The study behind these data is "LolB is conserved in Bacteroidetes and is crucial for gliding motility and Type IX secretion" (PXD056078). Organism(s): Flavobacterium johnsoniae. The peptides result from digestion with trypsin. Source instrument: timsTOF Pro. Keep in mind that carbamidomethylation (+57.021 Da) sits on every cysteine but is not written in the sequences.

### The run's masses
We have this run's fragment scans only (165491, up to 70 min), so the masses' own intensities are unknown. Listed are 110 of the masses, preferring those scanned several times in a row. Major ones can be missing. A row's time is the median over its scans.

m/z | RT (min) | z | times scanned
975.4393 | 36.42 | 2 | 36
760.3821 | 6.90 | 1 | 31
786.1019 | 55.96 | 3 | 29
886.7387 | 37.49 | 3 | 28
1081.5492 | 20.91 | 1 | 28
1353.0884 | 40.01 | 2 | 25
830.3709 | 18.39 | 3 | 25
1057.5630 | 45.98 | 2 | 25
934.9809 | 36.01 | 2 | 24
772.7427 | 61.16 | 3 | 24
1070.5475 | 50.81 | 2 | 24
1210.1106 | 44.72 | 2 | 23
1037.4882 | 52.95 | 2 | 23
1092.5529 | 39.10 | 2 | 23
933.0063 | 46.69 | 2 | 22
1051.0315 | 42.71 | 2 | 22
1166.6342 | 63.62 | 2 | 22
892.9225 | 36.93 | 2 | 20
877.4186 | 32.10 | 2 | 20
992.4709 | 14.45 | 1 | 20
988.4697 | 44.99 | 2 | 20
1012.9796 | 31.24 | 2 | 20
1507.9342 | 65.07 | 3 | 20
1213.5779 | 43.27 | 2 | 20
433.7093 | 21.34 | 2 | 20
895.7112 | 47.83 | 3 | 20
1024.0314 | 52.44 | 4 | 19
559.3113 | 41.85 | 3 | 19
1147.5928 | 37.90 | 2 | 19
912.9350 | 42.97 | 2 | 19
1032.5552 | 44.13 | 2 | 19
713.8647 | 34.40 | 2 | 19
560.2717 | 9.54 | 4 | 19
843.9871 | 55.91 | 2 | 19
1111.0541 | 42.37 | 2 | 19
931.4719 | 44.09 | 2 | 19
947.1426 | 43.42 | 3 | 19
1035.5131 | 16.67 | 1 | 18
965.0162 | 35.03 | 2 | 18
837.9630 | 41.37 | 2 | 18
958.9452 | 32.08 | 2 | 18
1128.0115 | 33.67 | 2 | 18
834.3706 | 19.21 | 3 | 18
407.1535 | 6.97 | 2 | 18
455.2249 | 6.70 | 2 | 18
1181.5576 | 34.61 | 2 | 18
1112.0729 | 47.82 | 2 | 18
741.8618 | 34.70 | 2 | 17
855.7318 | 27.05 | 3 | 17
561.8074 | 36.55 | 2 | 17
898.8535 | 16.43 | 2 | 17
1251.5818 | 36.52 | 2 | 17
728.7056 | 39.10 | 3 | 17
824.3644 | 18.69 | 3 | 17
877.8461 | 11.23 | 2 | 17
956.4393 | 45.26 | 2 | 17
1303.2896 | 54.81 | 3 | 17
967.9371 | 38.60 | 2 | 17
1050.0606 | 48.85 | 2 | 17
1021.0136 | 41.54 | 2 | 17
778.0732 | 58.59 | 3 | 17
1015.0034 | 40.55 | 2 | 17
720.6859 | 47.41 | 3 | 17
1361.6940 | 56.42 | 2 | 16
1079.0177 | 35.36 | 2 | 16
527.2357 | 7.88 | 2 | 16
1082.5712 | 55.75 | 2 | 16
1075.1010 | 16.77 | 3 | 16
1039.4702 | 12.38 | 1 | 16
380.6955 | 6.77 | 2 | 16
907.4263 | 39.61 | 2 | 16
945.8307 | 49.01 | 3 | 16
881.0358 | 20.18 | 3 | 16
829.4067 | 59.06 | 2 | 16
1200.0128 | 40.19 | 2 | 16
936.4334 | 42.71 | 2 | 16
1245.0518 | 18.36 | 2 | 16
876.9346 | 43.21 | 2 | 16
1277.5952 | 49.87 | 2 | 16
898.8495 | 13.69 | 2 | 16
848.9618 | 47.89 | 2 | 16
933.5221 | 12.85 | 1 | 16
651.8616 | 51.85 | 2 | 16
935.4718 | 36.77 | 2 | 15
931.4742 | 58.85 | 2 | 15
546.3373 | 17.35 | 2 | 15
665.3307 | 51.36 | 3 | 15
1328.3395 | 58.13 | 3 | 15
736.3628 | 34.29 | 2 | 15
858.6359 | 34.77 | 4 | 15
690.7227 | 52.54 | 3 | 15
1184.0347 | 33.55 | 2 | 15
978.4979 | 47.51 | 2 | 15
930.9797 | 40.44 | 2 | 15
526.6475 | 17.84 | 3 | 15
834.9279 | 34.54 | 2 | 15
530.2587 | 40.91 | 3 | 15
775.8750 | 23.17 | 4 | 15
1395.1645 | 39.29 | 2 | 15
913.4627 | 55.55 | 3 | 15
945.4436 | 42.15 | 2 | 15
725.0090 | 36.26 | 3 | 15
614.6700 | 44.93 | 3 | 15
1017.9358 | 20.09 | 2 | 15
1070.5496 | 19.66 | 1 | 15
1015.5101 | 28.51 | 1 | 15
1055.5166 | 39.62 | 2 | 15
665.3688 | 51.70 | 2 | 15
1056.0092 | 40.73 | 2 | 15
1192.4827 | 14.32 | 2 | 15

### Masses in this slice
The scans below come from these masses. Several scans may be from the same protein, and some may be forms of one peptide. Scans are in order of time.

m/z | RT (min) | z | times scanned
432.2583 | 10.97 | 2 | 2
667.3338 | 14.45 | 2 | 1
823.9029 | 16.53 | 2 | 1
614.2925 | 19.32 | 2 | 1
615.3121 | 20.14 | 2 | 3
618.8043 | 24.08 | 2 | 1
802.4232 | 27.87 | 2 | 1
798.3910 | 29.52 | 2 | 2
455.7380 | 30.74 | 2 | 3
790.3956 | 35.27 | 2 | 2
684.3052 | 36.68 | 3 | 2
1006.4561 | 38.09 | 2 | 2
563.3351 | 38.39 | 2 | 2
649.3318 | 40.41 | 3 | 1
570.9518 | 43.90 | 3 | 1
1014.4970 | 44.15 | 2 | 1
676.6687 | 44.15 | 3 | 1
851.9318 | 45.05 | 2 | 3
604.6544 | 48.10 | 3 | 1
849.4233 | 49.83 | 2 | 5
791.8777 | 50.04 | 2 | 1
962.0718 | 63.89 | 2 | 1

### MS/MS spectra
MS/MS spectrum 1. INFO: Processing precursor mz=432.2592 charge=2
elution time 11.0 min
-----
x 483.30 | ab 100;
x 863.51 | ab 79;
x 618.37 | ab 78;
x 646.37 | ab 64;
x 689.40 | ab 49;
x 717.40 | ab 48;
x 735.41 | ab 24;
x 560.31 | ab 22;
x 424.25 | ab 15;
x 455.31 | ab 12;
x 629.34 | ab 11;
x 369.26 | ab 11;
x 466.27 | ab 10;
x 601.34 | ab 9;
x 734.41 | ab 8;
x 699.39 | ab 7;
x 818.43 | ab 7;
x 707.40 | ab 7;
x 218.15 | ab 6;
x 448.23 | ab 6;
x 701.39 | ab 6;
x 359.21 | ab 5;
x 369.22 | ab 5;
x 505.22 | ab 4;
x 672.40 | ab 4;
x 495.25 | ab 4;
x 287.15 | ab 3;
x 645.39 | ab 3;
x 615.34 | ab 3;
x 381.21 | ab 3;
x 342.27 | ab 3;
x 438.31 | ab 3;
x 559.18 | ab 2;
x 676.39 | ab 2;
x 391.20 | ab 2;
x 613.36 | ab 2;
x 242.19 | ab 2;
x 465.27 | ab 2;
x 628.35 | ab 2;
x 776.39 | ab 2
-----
Ranked matches:
* RIVNYAK	99%
Ions assigned: y2 218.15, b6^2 359.21, b3 369.26, y3 381.21, a4 455.31, b4-17 466.27, b4 483.30, y4 495.25, a5 618.37, b5-18 628.35, b5-17 629.34, b5 646.37, a6 689.40, b6-18 699.39, y6 707.40, b6 717.40, prec 863.51

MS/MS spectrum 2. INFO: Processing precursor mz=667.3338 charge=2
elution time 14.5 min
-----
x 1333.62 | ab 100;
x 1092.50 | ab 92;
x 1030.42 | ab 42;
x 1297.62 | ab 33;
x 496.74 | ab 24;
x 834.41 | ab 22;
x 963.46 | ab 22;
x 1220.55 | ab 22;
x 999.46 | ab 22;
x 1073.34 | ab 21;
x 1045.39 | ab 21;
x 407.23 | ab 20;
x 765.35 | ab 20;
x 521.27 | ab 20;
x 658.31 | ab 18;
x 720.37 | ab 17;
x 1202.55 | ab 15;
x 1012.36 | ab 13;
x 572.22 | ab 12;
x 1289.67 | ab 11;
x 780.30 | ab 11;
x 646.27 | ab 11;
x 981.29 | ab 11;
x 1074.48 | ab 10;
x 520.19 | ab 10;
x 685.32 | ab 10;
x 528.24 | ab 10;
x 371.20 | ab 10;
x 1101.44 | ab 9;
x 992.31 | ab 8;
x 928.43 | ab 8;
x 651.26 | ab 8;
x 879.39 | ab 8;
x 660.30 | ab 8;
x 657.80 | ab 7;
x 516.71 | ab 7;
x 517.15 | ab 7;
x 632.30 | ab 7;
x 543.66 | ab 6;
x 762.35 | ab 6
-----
Ranked matches:
* LQEENAQNPYK	90%
Ions assigned: b3 371.20, y3 407.23, y4 521.27, y5-17 632.30, prec-18^2 658.31, b6 685.32, y6 720.37, y7 834.41, y8 963.46, y9-18 1074.48, y9 1092.50, y10-18 1202.55, y10 1220.55

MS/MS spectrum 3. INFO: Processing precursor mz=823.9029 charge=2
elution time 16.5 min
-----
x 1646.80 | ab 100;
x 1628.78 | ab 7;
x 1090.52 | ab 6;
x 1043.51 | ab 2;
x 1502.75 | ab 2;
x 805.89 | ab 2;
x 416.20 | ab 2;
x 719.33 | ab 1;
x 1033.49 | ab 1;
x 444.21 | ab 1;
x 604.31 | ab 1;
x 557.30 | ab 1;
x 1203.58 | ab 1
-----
Ranked matches:
* GSGLEIGKDADNGGQTK	90%
Ions assigned: b5 444.21, b6 557.30, y6 604.31, y7 719.33, y10 1033.49, b11 1043.51, y11 1090.52, y12 1203.58, y15 1502.75, prec 1646.80

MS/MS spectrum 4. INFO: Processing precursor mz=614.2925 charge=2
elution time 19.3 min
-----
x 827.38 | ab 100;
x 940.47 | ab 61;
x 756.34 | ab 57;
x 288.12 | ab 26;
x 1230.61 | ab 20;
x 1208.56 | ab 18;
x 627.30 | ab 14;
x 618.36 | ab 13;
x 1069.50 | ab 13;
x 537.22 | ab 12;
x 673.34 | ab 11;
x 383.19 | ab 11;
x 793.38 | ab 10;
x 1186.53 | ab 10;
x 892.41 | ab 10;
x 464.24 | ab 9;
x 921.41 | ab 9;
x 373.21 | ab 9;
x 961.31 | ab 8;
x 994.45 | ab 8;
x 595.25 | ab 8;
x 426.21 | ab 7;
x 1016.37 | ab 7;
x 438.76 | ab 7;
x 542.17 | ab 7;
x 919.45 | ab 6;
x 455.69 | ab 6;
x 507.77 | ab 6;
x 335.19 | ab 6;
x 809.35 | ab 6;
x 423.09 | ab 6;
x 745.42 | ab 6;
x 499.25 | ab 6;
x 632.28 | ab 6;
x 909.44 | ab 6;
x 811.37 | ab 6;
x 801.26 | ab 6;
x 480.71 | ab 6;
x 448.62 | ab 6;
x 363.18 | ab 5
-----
Ranked matches:
* SAELAEYETSK	99%
Ions assigned: b3 288.12, y3 335.19, b4-18 383.19, y4 464.24, y5 627.30, y6 756.34, y7 827.38, y8 940.47, b9 994.45, y9 1069.50

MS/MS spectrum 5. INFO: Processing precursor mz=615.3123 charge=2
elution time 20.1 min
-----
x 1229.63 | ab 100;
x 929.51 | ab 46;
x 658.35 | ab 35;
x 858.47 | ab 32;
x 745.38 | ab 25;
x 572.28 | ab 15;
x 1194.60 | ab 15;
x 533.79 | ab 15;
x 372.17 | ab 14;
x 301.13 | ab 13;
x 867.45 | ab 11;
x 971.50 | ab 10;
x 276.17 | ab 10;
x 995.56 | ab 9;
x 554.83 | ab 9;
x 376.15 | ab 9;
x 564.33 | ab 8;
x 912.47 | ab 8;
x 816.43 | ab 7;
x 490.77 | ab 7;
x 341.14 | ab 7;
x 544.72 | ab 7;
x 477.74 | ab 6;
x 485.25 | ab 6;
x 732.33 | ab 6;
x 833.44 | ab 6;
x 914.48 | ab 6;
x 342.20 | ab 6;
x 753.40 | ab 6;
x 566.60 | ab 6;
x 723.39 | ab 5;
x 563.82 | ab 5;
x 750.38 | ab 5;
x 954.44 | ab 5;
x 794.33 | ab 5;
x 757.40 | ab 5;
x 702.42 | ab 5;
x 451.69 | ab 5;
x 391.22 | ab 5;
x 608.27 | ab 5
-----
Ranked matches:
* YHAISPGIDTR	90%
Ions assigned: y2 276.17, b2 301.13, b3 372.17, b9^2 477.74, b4 485.25, b5 572.28, y6 658.35, y7 745.38, y8 858.47, y9-17 912.47, y9 929.51, prec 1229.63

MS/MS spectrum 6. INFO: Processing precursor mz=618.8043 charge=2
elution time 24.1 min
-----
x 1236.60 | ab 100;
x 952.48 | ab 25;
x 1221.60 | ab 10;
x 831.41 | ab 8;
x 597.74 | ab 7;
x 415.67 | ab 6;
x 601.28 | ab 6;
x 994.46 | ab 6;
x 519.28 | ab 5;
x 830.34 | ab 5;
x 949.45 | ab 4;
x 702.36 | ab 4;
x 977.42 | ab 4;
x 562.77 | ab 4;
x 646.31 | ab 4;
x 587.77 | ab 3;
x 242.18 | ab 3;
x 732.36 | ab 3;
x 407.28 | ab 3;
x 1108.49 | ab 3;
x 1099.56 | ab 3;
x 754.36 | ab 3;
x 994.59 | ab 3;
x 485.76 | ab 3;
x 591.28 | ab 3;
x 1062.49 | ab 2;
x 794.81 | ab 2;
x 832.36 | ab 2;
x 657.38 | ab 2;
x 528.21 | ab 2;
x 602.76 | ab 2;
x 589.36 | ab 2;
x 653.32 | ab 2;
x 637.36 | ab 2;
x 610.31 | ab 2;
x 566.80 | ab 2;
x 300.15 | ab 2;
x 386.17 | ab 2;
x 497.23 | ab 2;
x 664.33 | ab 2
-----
Ranked matches:
* HFSQTNDFLK	99%
Ions assigned: y3 407.28, b7^2 415.67, b5 601.28, prec-17^2 610.31, b7 830.34, y8 952.48, b8 977.42, y9 1099.56, prec 1236.60

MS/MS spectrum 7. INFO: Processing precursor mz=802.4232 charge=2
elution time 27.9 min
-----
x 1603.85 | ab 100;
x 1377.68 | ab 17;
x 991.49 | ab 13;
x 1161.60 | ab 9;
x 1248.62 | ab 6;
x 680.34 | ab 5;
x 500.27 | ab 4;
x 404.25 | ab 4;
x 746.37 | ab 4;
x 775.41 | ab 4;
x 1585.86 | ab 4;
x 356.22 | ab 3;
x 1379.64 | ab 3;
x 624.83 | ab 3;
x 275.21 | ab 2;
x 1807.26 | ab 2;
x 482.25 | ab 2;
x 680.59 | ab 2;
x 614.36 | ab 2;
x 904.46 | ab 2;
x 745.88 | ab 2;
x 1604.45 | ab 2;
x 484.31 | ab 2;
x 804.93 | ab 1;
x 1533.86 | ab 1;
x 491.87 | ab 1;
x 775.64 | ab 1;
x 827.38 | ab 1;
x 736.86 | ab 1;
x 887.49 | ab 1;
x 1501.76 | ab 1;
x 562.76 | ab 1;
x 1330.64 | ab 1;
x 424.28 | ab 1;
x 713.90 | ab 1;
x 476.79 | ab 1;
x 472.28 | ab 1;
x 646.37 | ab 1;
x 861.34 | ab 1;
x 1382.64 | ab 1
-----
Ranked matches:
* LLESGLSEEELEKK	99%
Ions assigned: y2 275.21, b3 356.22, y3 404.25, b5 500.27, y11^2 624.83, y5 646.37, y12-18^2 680.34, y13^2 745.88, y6 775.41, y7 904.46, y8 991.49, y10 1161.60, y11 1248.62, y12 1377.68, prec 1603.85

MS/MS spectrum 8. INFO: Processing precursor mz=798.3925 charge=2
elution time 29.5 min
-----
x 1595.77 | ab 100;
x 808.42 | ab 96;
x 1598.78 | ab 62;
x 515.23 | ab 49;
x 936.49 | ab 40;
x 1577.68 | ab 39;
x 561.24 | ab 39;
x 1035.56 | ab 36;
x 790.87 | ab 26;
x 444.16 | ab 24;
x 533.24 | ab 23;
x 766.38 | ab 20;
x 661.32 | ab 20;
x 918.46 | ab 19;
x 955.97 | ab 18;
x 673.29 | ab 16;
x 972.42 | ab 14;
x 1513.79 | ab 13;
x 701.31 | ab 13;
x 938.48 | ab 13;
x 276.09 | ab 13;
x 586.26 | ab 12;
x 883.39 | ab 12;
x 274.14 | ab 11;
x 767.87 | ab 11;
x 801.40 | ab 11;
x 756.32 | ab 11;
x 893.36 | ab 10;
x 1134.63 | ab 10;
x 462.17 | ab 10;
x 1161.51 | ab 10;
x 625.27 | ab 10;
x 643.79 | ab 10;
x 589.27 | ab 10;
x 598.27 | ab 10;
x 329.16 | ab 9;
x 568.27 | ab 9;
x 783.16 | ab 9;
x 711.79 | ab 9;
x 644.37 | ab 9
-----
Ranked matches:
* EGM[Oxidation]QVVQGTDAGFIK	90%
Ions assigned: b4-18 444.16, b4 462.17, a5 533.24, b5 561.24, y8 808.42, y9-18 918.46, y9 936.49, y10 1035.56, y11 1134.63

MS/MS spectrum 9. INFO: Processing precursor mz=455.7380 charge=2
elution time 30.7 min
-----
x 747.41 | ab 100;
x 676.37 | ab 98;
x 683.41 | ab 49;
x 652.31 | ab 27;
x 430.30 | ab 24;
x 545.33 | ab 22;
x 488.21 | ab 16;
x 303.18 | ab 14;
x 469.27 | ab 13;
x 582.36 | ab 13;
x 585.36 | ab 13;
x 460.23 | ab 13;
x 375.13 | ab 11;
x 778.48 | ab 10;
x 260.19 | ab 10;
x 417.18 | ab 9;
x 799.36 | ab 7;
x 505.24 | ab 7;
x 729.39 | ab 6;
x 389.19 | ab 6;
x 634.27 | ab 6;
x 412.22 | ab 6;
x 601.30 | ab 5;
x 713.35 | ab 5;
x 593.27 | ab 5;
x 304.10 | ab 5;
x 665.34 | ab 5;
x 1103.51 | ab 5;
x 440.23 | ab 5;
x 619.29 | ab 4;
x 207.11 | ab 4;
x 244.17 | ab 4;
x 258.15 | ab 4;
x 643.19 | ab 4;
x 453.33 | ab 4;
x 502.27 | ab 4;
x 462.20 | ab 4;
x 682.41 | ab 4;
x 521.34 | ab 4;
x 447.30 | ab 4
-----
Ranked matches:
* YAMDGIIK	99%
Ions assigned: a2 207.11, y2 260.19, MDG internal 304.10, AMDG internal 375.13, MDGI internal 417.18, y4 430.30, y5 545.33, y6 676.37, y7-18 729.39, y7 747.41

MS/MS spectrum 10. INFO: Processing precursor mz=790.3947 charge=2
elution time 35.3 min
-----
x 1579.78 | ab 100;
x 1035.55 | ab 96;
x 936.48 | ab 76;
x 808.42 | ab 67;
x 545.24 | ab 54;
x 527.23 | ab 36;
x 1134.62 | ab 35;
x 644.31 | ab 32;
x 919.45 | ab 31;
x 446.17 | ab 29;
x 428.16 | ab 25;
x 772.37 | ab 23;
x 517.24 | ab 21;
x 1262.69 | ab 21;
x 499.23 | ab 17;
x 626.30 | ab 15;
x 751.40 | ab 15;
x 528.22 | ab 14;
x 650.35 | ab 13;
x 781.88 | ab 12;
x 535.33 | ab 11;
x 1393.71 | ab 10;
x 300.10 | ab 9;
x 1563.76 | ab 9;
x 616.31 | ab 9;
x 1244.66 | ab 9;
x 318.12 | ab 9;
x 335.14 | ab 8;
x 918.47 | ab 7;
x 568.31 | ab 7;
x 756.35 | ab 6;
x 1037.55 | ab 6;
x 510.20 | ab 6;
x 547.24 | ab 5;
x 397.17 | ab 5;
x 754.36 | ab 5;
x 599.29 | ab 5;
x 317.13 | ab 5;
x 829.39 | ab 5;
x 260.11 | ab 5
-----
Compared with scan 8, this peptide measures about 16.00 Da lighter. Shared peaks include that scan's y8, y9, y10 and y11. Moved by the same mass: scan 8's b4 to 446.17, b5 to 545.24.
Ranked matches:
* EGMQVVQGTDAGFIK	99%
Ions assigned: MQ internal 260.11, b3-18 300.10, GMQ internal 317.13, b4-18 428.16, b4 446.17, a5 517.24, b5-18 527.23, y5 535.33, b5 545.24, b6-18 626.30, b6 644.31, y6 650.35, y7 751.40, b7-18 754.36, b7 772.37, prec-17^2 781.88, y8 808.42, b8 829.39, y9-18 918.47, y9-17 919.45, y9 936.48, y10 1035.55, y11 1134.62, y12-18 1244.66, y12 1262.69, y13 1393.71, prec 1579.78

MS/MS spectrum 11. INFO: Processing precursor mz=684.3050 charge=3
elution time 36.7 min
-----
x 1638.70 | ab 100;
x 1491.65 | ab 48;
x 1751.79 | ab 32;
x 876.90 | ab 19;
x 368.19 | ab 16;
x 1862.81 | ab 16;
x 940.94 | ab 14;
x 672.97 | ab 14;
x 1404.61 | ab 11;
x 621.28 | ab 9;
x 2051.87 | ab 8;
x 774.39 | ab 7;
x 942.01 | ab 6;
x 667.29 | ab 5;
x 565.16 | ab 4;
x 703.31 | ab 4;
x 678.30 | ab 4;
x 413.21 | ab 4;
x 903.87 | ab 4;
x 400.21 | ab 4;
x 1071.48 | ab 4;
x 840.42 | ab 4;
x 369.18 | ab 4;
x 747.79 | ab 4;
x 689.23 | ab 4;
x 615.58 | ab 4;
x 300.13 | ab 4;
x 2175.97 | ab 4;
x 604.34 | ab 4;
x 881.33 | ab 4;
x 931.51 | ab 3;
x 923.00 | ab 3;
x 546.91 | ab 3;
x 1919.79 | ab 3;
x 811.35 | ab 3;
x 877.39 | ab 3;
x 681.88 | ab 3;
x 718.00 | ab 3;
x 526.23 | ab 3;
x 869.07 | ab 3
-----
Ranked matches:
* GNQIFSAFDHCHFDEVK	90%
Ions assigned: b3 300.13, b4 413.21, y10^2 667.29, prec-18^3 678.30, y6 774.39, y13-17^2 811.35, y8 1071.48, y11 1404.61, y12 1491.65, y13 1638.70, y14 1751.79, y15-17 1862.81

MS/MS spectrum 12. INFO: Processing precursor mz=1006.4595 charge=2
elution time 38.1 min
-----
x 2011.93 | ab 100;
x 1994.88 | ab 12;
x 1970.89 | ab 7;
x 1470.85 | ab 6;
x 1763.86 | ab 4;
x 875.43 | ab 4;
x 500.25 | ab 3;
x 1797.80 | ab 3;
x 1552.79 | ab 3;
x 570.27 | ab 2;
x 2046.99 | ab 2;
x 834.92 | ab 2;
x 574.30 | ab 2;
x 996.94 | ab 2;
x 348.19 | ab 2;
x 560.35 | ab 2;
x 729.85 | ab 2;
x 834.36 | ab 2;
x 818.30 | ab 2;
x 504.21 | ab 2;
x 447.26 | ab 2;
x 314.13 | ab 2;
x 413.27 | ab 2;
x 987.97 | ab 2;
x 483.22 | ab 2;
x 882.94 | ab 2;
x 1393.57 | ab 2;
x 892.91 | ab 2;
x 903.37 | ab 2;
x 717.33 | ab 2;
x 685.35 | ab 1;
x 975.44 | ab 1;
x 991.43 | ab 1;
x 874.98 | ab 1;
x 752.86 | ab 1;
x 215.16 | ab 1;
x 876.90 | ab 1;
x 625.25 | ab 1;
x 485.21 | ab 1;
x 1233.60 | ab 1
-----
Ranked matches:
* LTETFNNDVFNFHEER	60%
Ions assigned: y4 570.27, b5-18 574.30, y5 717.33, y14 1797.80

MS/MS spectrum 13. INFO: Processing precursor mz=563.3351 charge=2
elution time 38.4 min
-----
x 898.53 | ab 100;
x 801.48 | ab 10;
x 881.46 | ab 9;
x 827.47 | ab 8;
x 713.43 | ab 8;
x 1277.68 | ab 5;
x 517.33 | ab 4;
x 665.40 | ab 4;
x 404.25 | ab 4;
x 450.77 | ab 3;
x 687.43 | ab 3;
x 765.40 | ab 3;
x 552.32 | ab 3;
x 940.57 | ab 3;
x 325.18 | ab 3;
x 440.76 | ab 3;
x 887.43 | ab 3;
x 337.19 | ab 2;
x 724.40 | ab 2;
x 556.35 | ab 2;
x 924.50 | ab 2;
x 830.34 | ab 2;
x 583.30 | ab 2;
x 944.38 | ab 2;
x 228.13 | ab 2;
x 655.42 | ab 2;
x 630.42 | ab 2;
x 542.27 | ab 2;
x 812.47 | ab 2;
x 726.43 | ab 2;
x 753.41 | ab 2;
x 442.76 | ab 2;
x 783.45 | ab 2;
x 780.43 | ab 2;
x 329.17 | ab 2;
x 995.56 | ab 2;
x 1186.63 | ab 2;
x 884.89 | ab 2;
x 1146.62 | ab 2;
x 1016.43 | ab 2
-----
Ranked matches:
* LNNPGLKELK	60%
* LNPNGLKELK	25%
The peaks leave doubt about the order of one residue pair.
Ions assigned (top candidate): b2 228.13, y8-18^2 440.76, y4 517.33, y5 630.42, y6 687.43, y8 898.53, y9-17 995.56

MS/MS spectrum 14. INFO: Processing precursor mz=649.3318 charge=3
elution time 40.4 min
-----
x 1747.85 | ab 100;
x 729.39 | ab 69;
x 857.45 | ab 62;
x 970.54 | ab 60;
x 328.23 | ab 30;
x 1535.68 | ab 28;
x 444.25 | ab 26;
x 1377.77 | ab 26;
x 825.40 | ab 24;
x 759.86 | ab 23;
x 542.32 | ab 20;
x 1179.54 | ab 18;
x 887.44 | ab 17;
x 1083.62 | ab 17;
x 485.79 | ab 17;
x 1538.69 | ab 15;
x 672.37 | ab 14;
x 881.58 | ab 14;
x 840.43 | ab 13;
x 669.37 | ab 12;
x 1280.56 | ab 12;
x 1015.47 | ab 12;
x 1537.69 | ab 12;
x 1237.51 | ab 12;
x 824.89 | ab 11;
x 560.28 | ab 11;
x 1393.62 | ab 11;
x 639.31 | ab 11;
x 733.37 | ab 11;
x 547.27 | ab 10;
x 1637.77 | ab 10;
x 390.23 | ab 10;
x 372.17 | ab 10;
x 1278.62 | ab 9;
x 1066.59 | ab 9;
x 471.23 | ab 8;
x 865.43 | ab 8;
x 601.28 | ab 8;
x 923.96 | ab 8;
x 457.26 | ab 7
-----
Ranked matches:
* VVVIEEVYEGEYFKDK	90%
Ions assigned: IEE internal 372.17, y3 390.23, y10^2 639.31, b6 669.37, y13^2 824.89, y14-18^2 865.43, y15^2 923.96, y8 1015.47, y12 1535.68, y14 1747.85
Apparently also in the isolation window: TIILQGLDPATR/2 at m/z 649.37, with b3 328.23, y4 444.25, y6 672.37, y7 729.39, y8 857.45, y10 1083.62

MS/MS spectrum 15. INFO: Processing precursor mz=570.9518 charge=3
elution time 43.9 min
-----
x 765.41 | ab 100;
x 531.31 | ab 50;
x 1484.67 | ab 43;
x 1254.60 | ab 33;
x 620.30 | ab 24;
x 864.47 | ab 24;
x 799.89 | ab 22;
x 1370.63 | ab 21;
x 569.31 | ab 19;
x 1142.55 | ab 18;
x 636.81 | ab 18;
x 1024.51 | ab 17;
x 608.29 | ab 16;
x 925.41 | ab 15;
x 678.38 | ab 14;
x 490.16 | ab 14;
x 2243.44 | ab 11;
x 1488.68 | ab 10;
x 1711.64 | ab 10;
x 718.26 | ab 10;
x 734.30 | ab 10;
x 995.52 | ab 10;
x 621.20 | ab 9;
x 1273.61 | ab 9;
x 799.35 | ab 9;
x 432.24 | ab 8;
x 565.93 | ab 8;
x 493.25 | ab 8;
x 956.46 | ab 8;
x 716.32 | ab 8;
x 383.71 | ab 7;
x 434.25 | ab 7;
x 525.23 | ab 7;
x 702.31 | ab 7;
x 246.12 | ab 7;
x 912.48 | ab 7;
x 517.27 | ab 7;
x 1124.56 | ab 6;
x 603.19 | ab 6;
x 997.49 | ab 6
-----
Ranked matches:
* ILNMDEMVSFPMRK	99%
Ions assigned: y3 434.25, NMDE internal 490.16, y4 531.31, y10^2 620.30, y5 678.38, b6 716.32, y6 765.41, y7 864.47, y8 995.52, y9 1124.56, y11 1370.63, y12 1484.67

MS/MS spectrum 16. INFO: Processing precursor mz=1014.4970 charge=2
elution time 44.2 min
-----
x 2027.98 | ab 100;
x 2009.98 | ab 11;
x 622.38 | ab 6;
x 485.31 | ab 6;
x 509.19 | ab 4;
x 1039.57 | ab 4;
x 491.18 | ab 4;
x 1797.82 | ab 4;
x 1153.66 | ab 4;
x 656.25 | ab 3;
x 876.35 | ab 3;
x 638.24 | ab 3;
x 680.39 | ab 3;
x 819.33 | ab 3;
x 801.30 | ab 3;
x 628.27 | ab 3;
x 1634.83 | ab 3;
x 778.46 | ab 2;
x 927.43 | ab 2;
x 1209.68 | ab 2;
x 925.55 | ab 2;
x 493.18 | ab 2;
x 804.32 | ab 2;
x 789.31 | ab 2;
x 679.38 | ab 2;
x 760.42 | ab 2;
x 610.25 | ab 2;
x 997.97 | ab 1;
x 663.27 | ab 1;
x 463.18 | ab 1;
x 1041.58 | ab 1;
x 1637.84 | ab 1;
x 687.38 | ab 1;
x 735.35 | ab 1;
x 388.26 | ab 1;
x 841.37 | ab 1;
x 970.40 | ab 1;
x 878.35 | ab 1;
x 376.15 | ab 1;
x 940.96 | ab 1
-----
Ranked matches:
* ETYDFYGINFVGHPQLK	99%
Ions assigned: b3-18 376.15, y3 388.26, y4 485.31, b4-18 491.18, b4 509.19, b5-18 638.24, b5 656.25, y6 679.38, y7 778.46, b6-18 801.30, b6 819.33, b7 876.35, y16-18^2 940.96, y9 1039.57, y11 1209.68, y14 1634.83, prec 2027.98

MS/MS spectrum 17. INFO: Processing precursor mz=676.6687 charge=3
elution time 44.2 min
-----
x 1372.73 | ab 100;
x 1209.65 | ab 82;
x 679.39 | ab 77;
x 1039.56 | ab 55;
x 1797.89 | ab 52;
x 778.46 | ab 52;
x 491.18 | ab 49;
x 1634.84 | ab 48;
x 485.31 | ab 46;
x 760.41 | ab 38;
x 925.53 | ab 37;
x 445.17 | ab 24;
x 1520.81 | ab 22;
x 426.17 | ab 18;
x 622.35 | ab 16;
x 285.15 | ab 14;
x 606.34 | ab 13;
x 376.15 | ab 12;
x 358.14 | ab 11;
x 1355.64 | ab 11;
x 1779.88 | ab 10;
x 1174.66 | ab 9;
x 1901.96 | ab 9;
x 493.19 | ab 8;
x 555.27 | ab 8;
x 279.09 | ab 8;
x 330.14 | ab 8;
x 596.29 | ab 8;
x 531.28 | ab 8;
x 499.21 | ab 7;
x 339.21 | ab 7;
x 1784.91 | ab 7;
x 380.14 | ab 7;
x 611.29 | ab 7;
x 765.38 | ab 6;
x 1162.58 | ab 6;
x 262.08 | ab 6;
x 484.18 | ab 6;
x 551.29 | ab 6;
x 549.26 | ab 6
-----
Same neutral mass as scan 16, in a different charge state and at about the same time. Shared peaks include scan 16's y4, y6, y7, y9 and y14.
Ranked matches:
* ETYDFYGINFVGHPQLK	99%
Ions assigned: b3-18 376.15, TYD internal 380.14, YDF internal 426.17, y4 485.31, b4-18 491.18, y6 679.39, y13^2 760.41, y7 778.46, y8 925.53, y9 1039.56, y12 1372.73, y14 1634.84, y15-18 1779.88, y15 1797.89

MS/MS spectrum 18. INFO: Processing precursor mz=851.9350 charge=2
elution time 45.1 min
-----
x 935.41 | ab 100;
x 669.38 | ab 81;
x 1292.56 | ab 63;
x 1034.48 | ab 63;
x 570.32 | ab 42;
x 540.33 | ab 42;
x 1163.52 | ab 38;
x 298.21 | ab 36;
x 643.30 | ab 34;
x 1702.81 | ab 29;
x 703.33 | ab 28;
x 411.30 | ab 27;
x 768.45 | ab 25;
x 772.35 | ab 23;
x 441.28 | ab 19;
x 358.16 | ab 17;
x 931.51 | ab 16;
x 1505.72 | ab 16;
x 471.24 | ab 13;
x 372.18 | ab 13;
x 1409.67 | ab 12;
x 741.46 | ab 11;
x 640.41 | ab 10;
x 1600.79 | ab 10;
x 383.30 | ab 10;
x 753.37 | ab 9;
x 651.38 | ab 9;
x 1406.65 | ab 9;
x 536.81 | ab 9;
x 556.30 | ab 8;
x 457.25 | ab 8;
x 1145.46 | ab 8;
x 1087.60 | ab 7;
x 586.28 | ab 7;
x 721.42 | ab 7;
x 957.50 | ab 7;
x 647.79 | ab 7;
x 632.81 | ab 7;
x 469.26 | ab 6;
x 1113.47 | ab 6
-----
Against scan 14, this peptide measures about 243.12 Da lighter. Shared peaks include scan 14's b6. Moved by the same mass, divided by the ion's charge: that scan's y8 to 772.35 (y6 here), y12 to 1292.56 (y10 here), y13^2 to 703.33 (y11^2 here).
Ranked matches:
* VVVIEEVYEGEYFK	99%
Ions assigned: b3 298.21, EEV internal 358.16, b4 411.30, y3 457.25, VIEE internal 471.24, b5 540.33, y4 586.28, y5 643.30, b6-18 651.38, b6 669.38, y11^2 703.33, b7 768.45, y6 772.35, b8 931.51, y7 935.41, y8 1034.48, y9 1163.52, y10 1292.56, b12 1409.67

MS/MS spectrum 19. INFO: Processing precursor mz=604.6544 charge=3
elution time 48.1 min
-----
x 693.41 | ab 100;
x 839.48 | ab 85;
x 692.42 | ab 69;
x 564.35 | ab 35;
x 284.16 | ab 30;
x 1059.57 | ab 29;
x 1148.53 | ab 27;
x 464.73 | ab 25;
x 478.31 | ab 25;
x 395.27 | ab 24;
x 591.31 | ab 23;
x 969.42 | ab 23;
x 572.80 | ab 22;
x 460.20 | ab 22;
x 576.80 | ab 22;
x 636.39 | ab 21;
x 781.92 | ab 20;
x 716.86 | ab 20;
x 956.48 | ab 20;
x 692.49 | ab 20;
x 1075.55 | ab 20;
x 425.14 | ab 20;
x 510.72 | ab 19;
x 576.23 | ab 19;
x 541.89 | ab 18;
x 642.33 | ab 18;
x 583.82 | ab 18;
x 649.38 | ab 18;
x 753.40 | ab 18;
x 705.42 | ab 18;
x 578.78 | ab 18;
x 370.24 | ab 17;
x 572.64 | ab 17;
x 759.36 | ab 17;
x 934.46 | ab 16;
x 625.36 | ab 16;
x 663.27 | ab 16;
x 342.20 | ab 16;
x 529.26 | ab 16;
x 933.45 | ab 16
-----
Ranked matches:
* TTVVIENDTFGAILYR	60%
Ions assigned: b3-18 284.16, VIE internal 342.20, y4 564.35, y10-17^2 576.80, b6-18 625.36, y6 692.42, y7 839.48

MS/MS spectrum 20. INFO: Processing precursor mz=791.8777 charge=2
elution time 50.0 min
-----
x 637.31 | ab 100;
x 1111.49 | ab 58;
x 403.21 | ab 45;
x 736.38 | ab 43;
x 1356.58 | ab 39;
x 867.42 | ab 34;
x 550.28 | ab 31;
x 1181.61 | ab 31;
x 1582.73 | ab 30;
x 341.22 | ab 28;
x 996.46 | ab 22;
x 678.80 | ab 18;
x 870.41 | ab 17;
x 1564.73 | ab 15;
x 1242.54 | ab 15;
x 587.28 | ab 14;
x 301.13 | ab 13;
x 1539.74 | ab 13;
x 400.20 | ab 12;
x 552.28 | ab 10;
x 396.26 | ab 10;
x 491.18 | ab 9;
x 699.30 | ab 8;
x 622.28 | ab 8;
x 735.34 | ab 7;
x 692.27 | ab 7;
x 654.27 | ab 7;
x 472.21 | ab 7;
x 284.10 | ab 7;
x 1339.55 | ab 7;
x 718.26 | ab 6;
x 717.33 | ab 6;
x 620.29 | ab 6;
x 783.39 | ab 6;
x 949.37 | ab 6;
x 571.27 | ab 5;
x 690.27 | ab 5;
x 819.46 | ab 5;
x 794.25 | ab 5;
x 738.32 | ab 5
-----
Compared with scan 15, this peptide measures about 128.09 Da lighter. Moved by the same mass: that scan's y4 to 403.21 (y3 here), y5 to 550.28 (y4 here), y6 to 637.31 (y5 here), y7 to 736.38 (y6 here), y8 to 867.42 (y7 here).
Ranked matches:
* ILNMDEMVSFPMR	99%
Ions assigned: b3 341.22, y3 403.21, y4 550.28, b5 587.28, y5-17 620.29, y5 637.31, y11^2 678.80, b6-17 699.30, y12^2 735.34, y6 736.38, y7 867.42, y8 996.46, y9 1111.49, y10 1242.54, y11-17 1339.55, y11 1356.58

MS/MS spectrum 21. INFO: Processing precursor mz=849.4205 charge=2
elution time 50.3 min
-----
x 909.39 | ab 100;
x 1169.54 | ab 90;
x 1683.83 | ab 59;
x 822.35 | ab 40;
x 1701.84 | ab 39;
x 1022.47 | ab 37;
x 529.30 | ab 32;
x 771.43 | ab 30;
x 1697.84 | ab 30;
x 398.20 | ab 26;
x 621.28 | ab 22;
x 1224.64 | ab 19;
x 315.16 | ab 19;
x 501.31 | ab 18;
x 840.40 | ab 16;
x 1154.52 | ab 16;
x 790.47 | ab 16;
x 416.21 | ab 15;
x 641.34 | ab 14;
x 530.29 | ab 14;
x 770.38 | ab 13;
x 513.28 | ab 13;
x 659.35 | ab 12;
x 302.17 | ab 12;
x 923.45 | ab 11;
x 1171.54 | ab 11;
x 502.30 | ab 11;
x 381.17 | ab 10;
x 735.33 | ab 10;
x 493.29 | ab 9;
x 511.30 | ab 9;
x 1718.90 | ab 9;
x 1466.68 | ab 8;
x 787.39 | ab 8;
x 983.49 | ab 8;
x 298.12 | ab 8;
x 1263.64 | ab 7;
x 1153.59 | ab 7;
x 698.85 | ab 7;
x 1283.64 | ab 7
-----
Ranked matches:
* TISNIFLSSNWMER	99%
Ions assigned: b3 302.17, b4-18 398.20, b4 416.21, b5-18 511.30, b5 529.30, y4 621.28, y11^2 698.85, y5 735.33, y6 822.35, prec-18^2 840.40, y7 909.39, y8 1022.47, y9 1169.54, b11 1263.64, y12-17 1466.68, prec 1697.84

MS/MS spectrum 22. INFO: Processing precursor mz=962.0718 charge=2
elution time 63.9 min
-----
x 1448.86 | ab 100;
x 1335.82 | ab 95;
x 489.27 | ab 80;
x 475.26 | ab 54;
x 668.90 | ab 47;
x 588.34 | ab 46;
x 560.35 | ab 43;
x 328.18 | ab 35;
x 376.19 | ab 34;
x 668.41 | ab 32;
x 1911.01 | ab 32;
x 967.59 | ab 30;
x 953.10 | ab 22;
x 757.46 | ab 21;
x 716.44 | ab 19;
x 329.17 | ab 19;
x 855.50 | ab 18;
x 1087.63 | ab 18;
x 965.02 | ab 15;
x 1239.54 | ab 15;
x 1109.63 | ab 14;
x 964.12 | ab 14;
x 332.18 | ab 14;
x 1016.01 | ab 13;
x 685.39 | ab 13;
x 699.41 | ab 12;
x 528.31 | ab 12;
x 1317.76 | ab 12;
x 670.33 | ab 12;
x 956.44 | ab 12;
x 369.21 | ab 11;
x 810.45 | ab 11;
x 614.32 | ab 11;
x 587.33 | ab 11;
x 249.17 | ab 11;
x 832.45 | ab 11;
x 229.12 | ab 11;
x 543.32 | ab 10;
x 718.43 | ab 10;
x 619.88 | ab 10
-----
Ranked matches:
* VDLFLPLGTPINVVLGQK	90%
Ions assigned: DL internal 229.12, b3 328.18, DLF internal 376.19, b4 475.26, DLFL internal 489.27, b5 588.34, y12^2 619.88, y13^2 668.41, b6 685.39, y14-17^2 716.44, y7 757.46, b8 855.50, y9 967.59, y13 1335.82, y14 1448.86

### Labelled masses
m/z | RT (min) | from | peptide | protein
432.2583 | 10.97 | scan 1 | RIVNYAK | Phosphatidylserine decarboxylase (A0A1M7BAI2)
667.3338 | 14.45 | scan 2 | LQEENAQNPYK | sucrose-phosphate synthase (A5FCT9)
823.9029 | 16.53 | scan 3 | GSGLEIGKDADNGGQTK | sucrose-phosphate synthase (A5FCT9)
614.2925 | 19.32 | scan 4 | SAELAEYETSK | sucrose-phosphate synthase (A5FCT9)
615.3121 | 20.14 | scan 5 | YHAISPGIDTR | sucrose-phosphate synthase (A5FCT9)
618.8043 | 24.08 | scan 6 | HFSQTNDFLK | ung
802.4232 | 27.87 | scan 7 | LLESGLSEEELEKK | sucrose-phosphate synthase (A5FCT9)
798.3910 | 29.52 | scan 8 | EGM[Oxidation]QVVQGTDAGFIK | Phosphatidylserine decarboxylase (A0A1M7BAI2)
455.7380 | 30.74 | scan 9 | YAMDGIIK | Phosphatidylserine decarboxylase (A0A1M7BAI2)
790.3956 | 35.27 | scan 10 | EGMQVVQGTDAGFIK | Phosphatidylserine decarboxylase (A0A1M7BAI2)
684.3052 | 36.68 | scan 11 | GNQIFSAFDHCHFDEVK | ung
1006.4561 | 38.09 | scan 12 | LTETFNNDVFNFHEER (uncertain) | nuoC, if the peptide is right
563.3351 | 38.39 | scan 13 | LNNPGLKELK (uncertain) | sucrose-phosphate synthase (A5FCT9), if the peptide is right
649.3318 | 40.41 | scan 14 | VVVIEEVYEGEYFKDK | Phosphatidylserine decarboxylase (A0A1M7BAI2)
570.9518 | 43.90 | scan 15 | ILNMDEMVSFPMRK | nuoC
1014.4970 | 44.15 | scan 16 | ETYDFYGINFVGHPQLK | nuoC
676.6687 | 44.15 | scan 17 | ETYDFYGINFVGHPQLK | nuoC
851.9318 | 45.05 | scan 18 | VVVIEEVYEGEYFK | Phosphatidylserine decarboxylase (A0A1M7BAI2)
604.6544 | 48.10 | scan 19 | TTVVIENDTFGAILYR (uncertain) | Phosphatidylserine decarboxylase (A0A1M7BAI2), if the peptide is right
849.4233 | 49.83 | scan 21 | TISNIFLSSNWMER | nuoC
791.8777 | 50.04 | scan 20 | ILNMDEMVSFPMR | nuoC
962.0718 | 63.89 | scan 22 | VDLFLPLGTPINVVLGQK | Phosphatidylserine decarboxylase (A0A1M7BAI2)

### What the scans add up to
- Scans 1, 8, 9, 10, 14, 18 and 22: 6 peptides of Phosphatidylserine decarboxylase (SAMN05444388_105344, A0A1M7BAI2). These scans cover residues 74-89, 107-114, 162-183 and 188-205 of its 217 residues. Scan 19 may belong here too.
- Scans 2, 3, 4, 5 and 7: 5 peptides of sucrose-phosphate synthase (Fjoh_3967, A5FCT9). These scans cover residues 21-37, 162-175, 217-227, 596-606 and 695-705 of its 729 residues. Scan 13 may belong here too.
- Scans 6 and 11: 2 peptides of Uracil-DNA glycosylase (ung, A5FFT1). These scans cover residues 42-58 and 203-212 of its 221 residues.
- Scans 15, 16, 17, 20 and 21: 4 peptides of NADH-quinone oxidoreductase subunit C (nuoC, A0A1M5H5C4). These scans cover residues 104-134 and 136-149 of its 173 residues. Scan 12 may belong here too.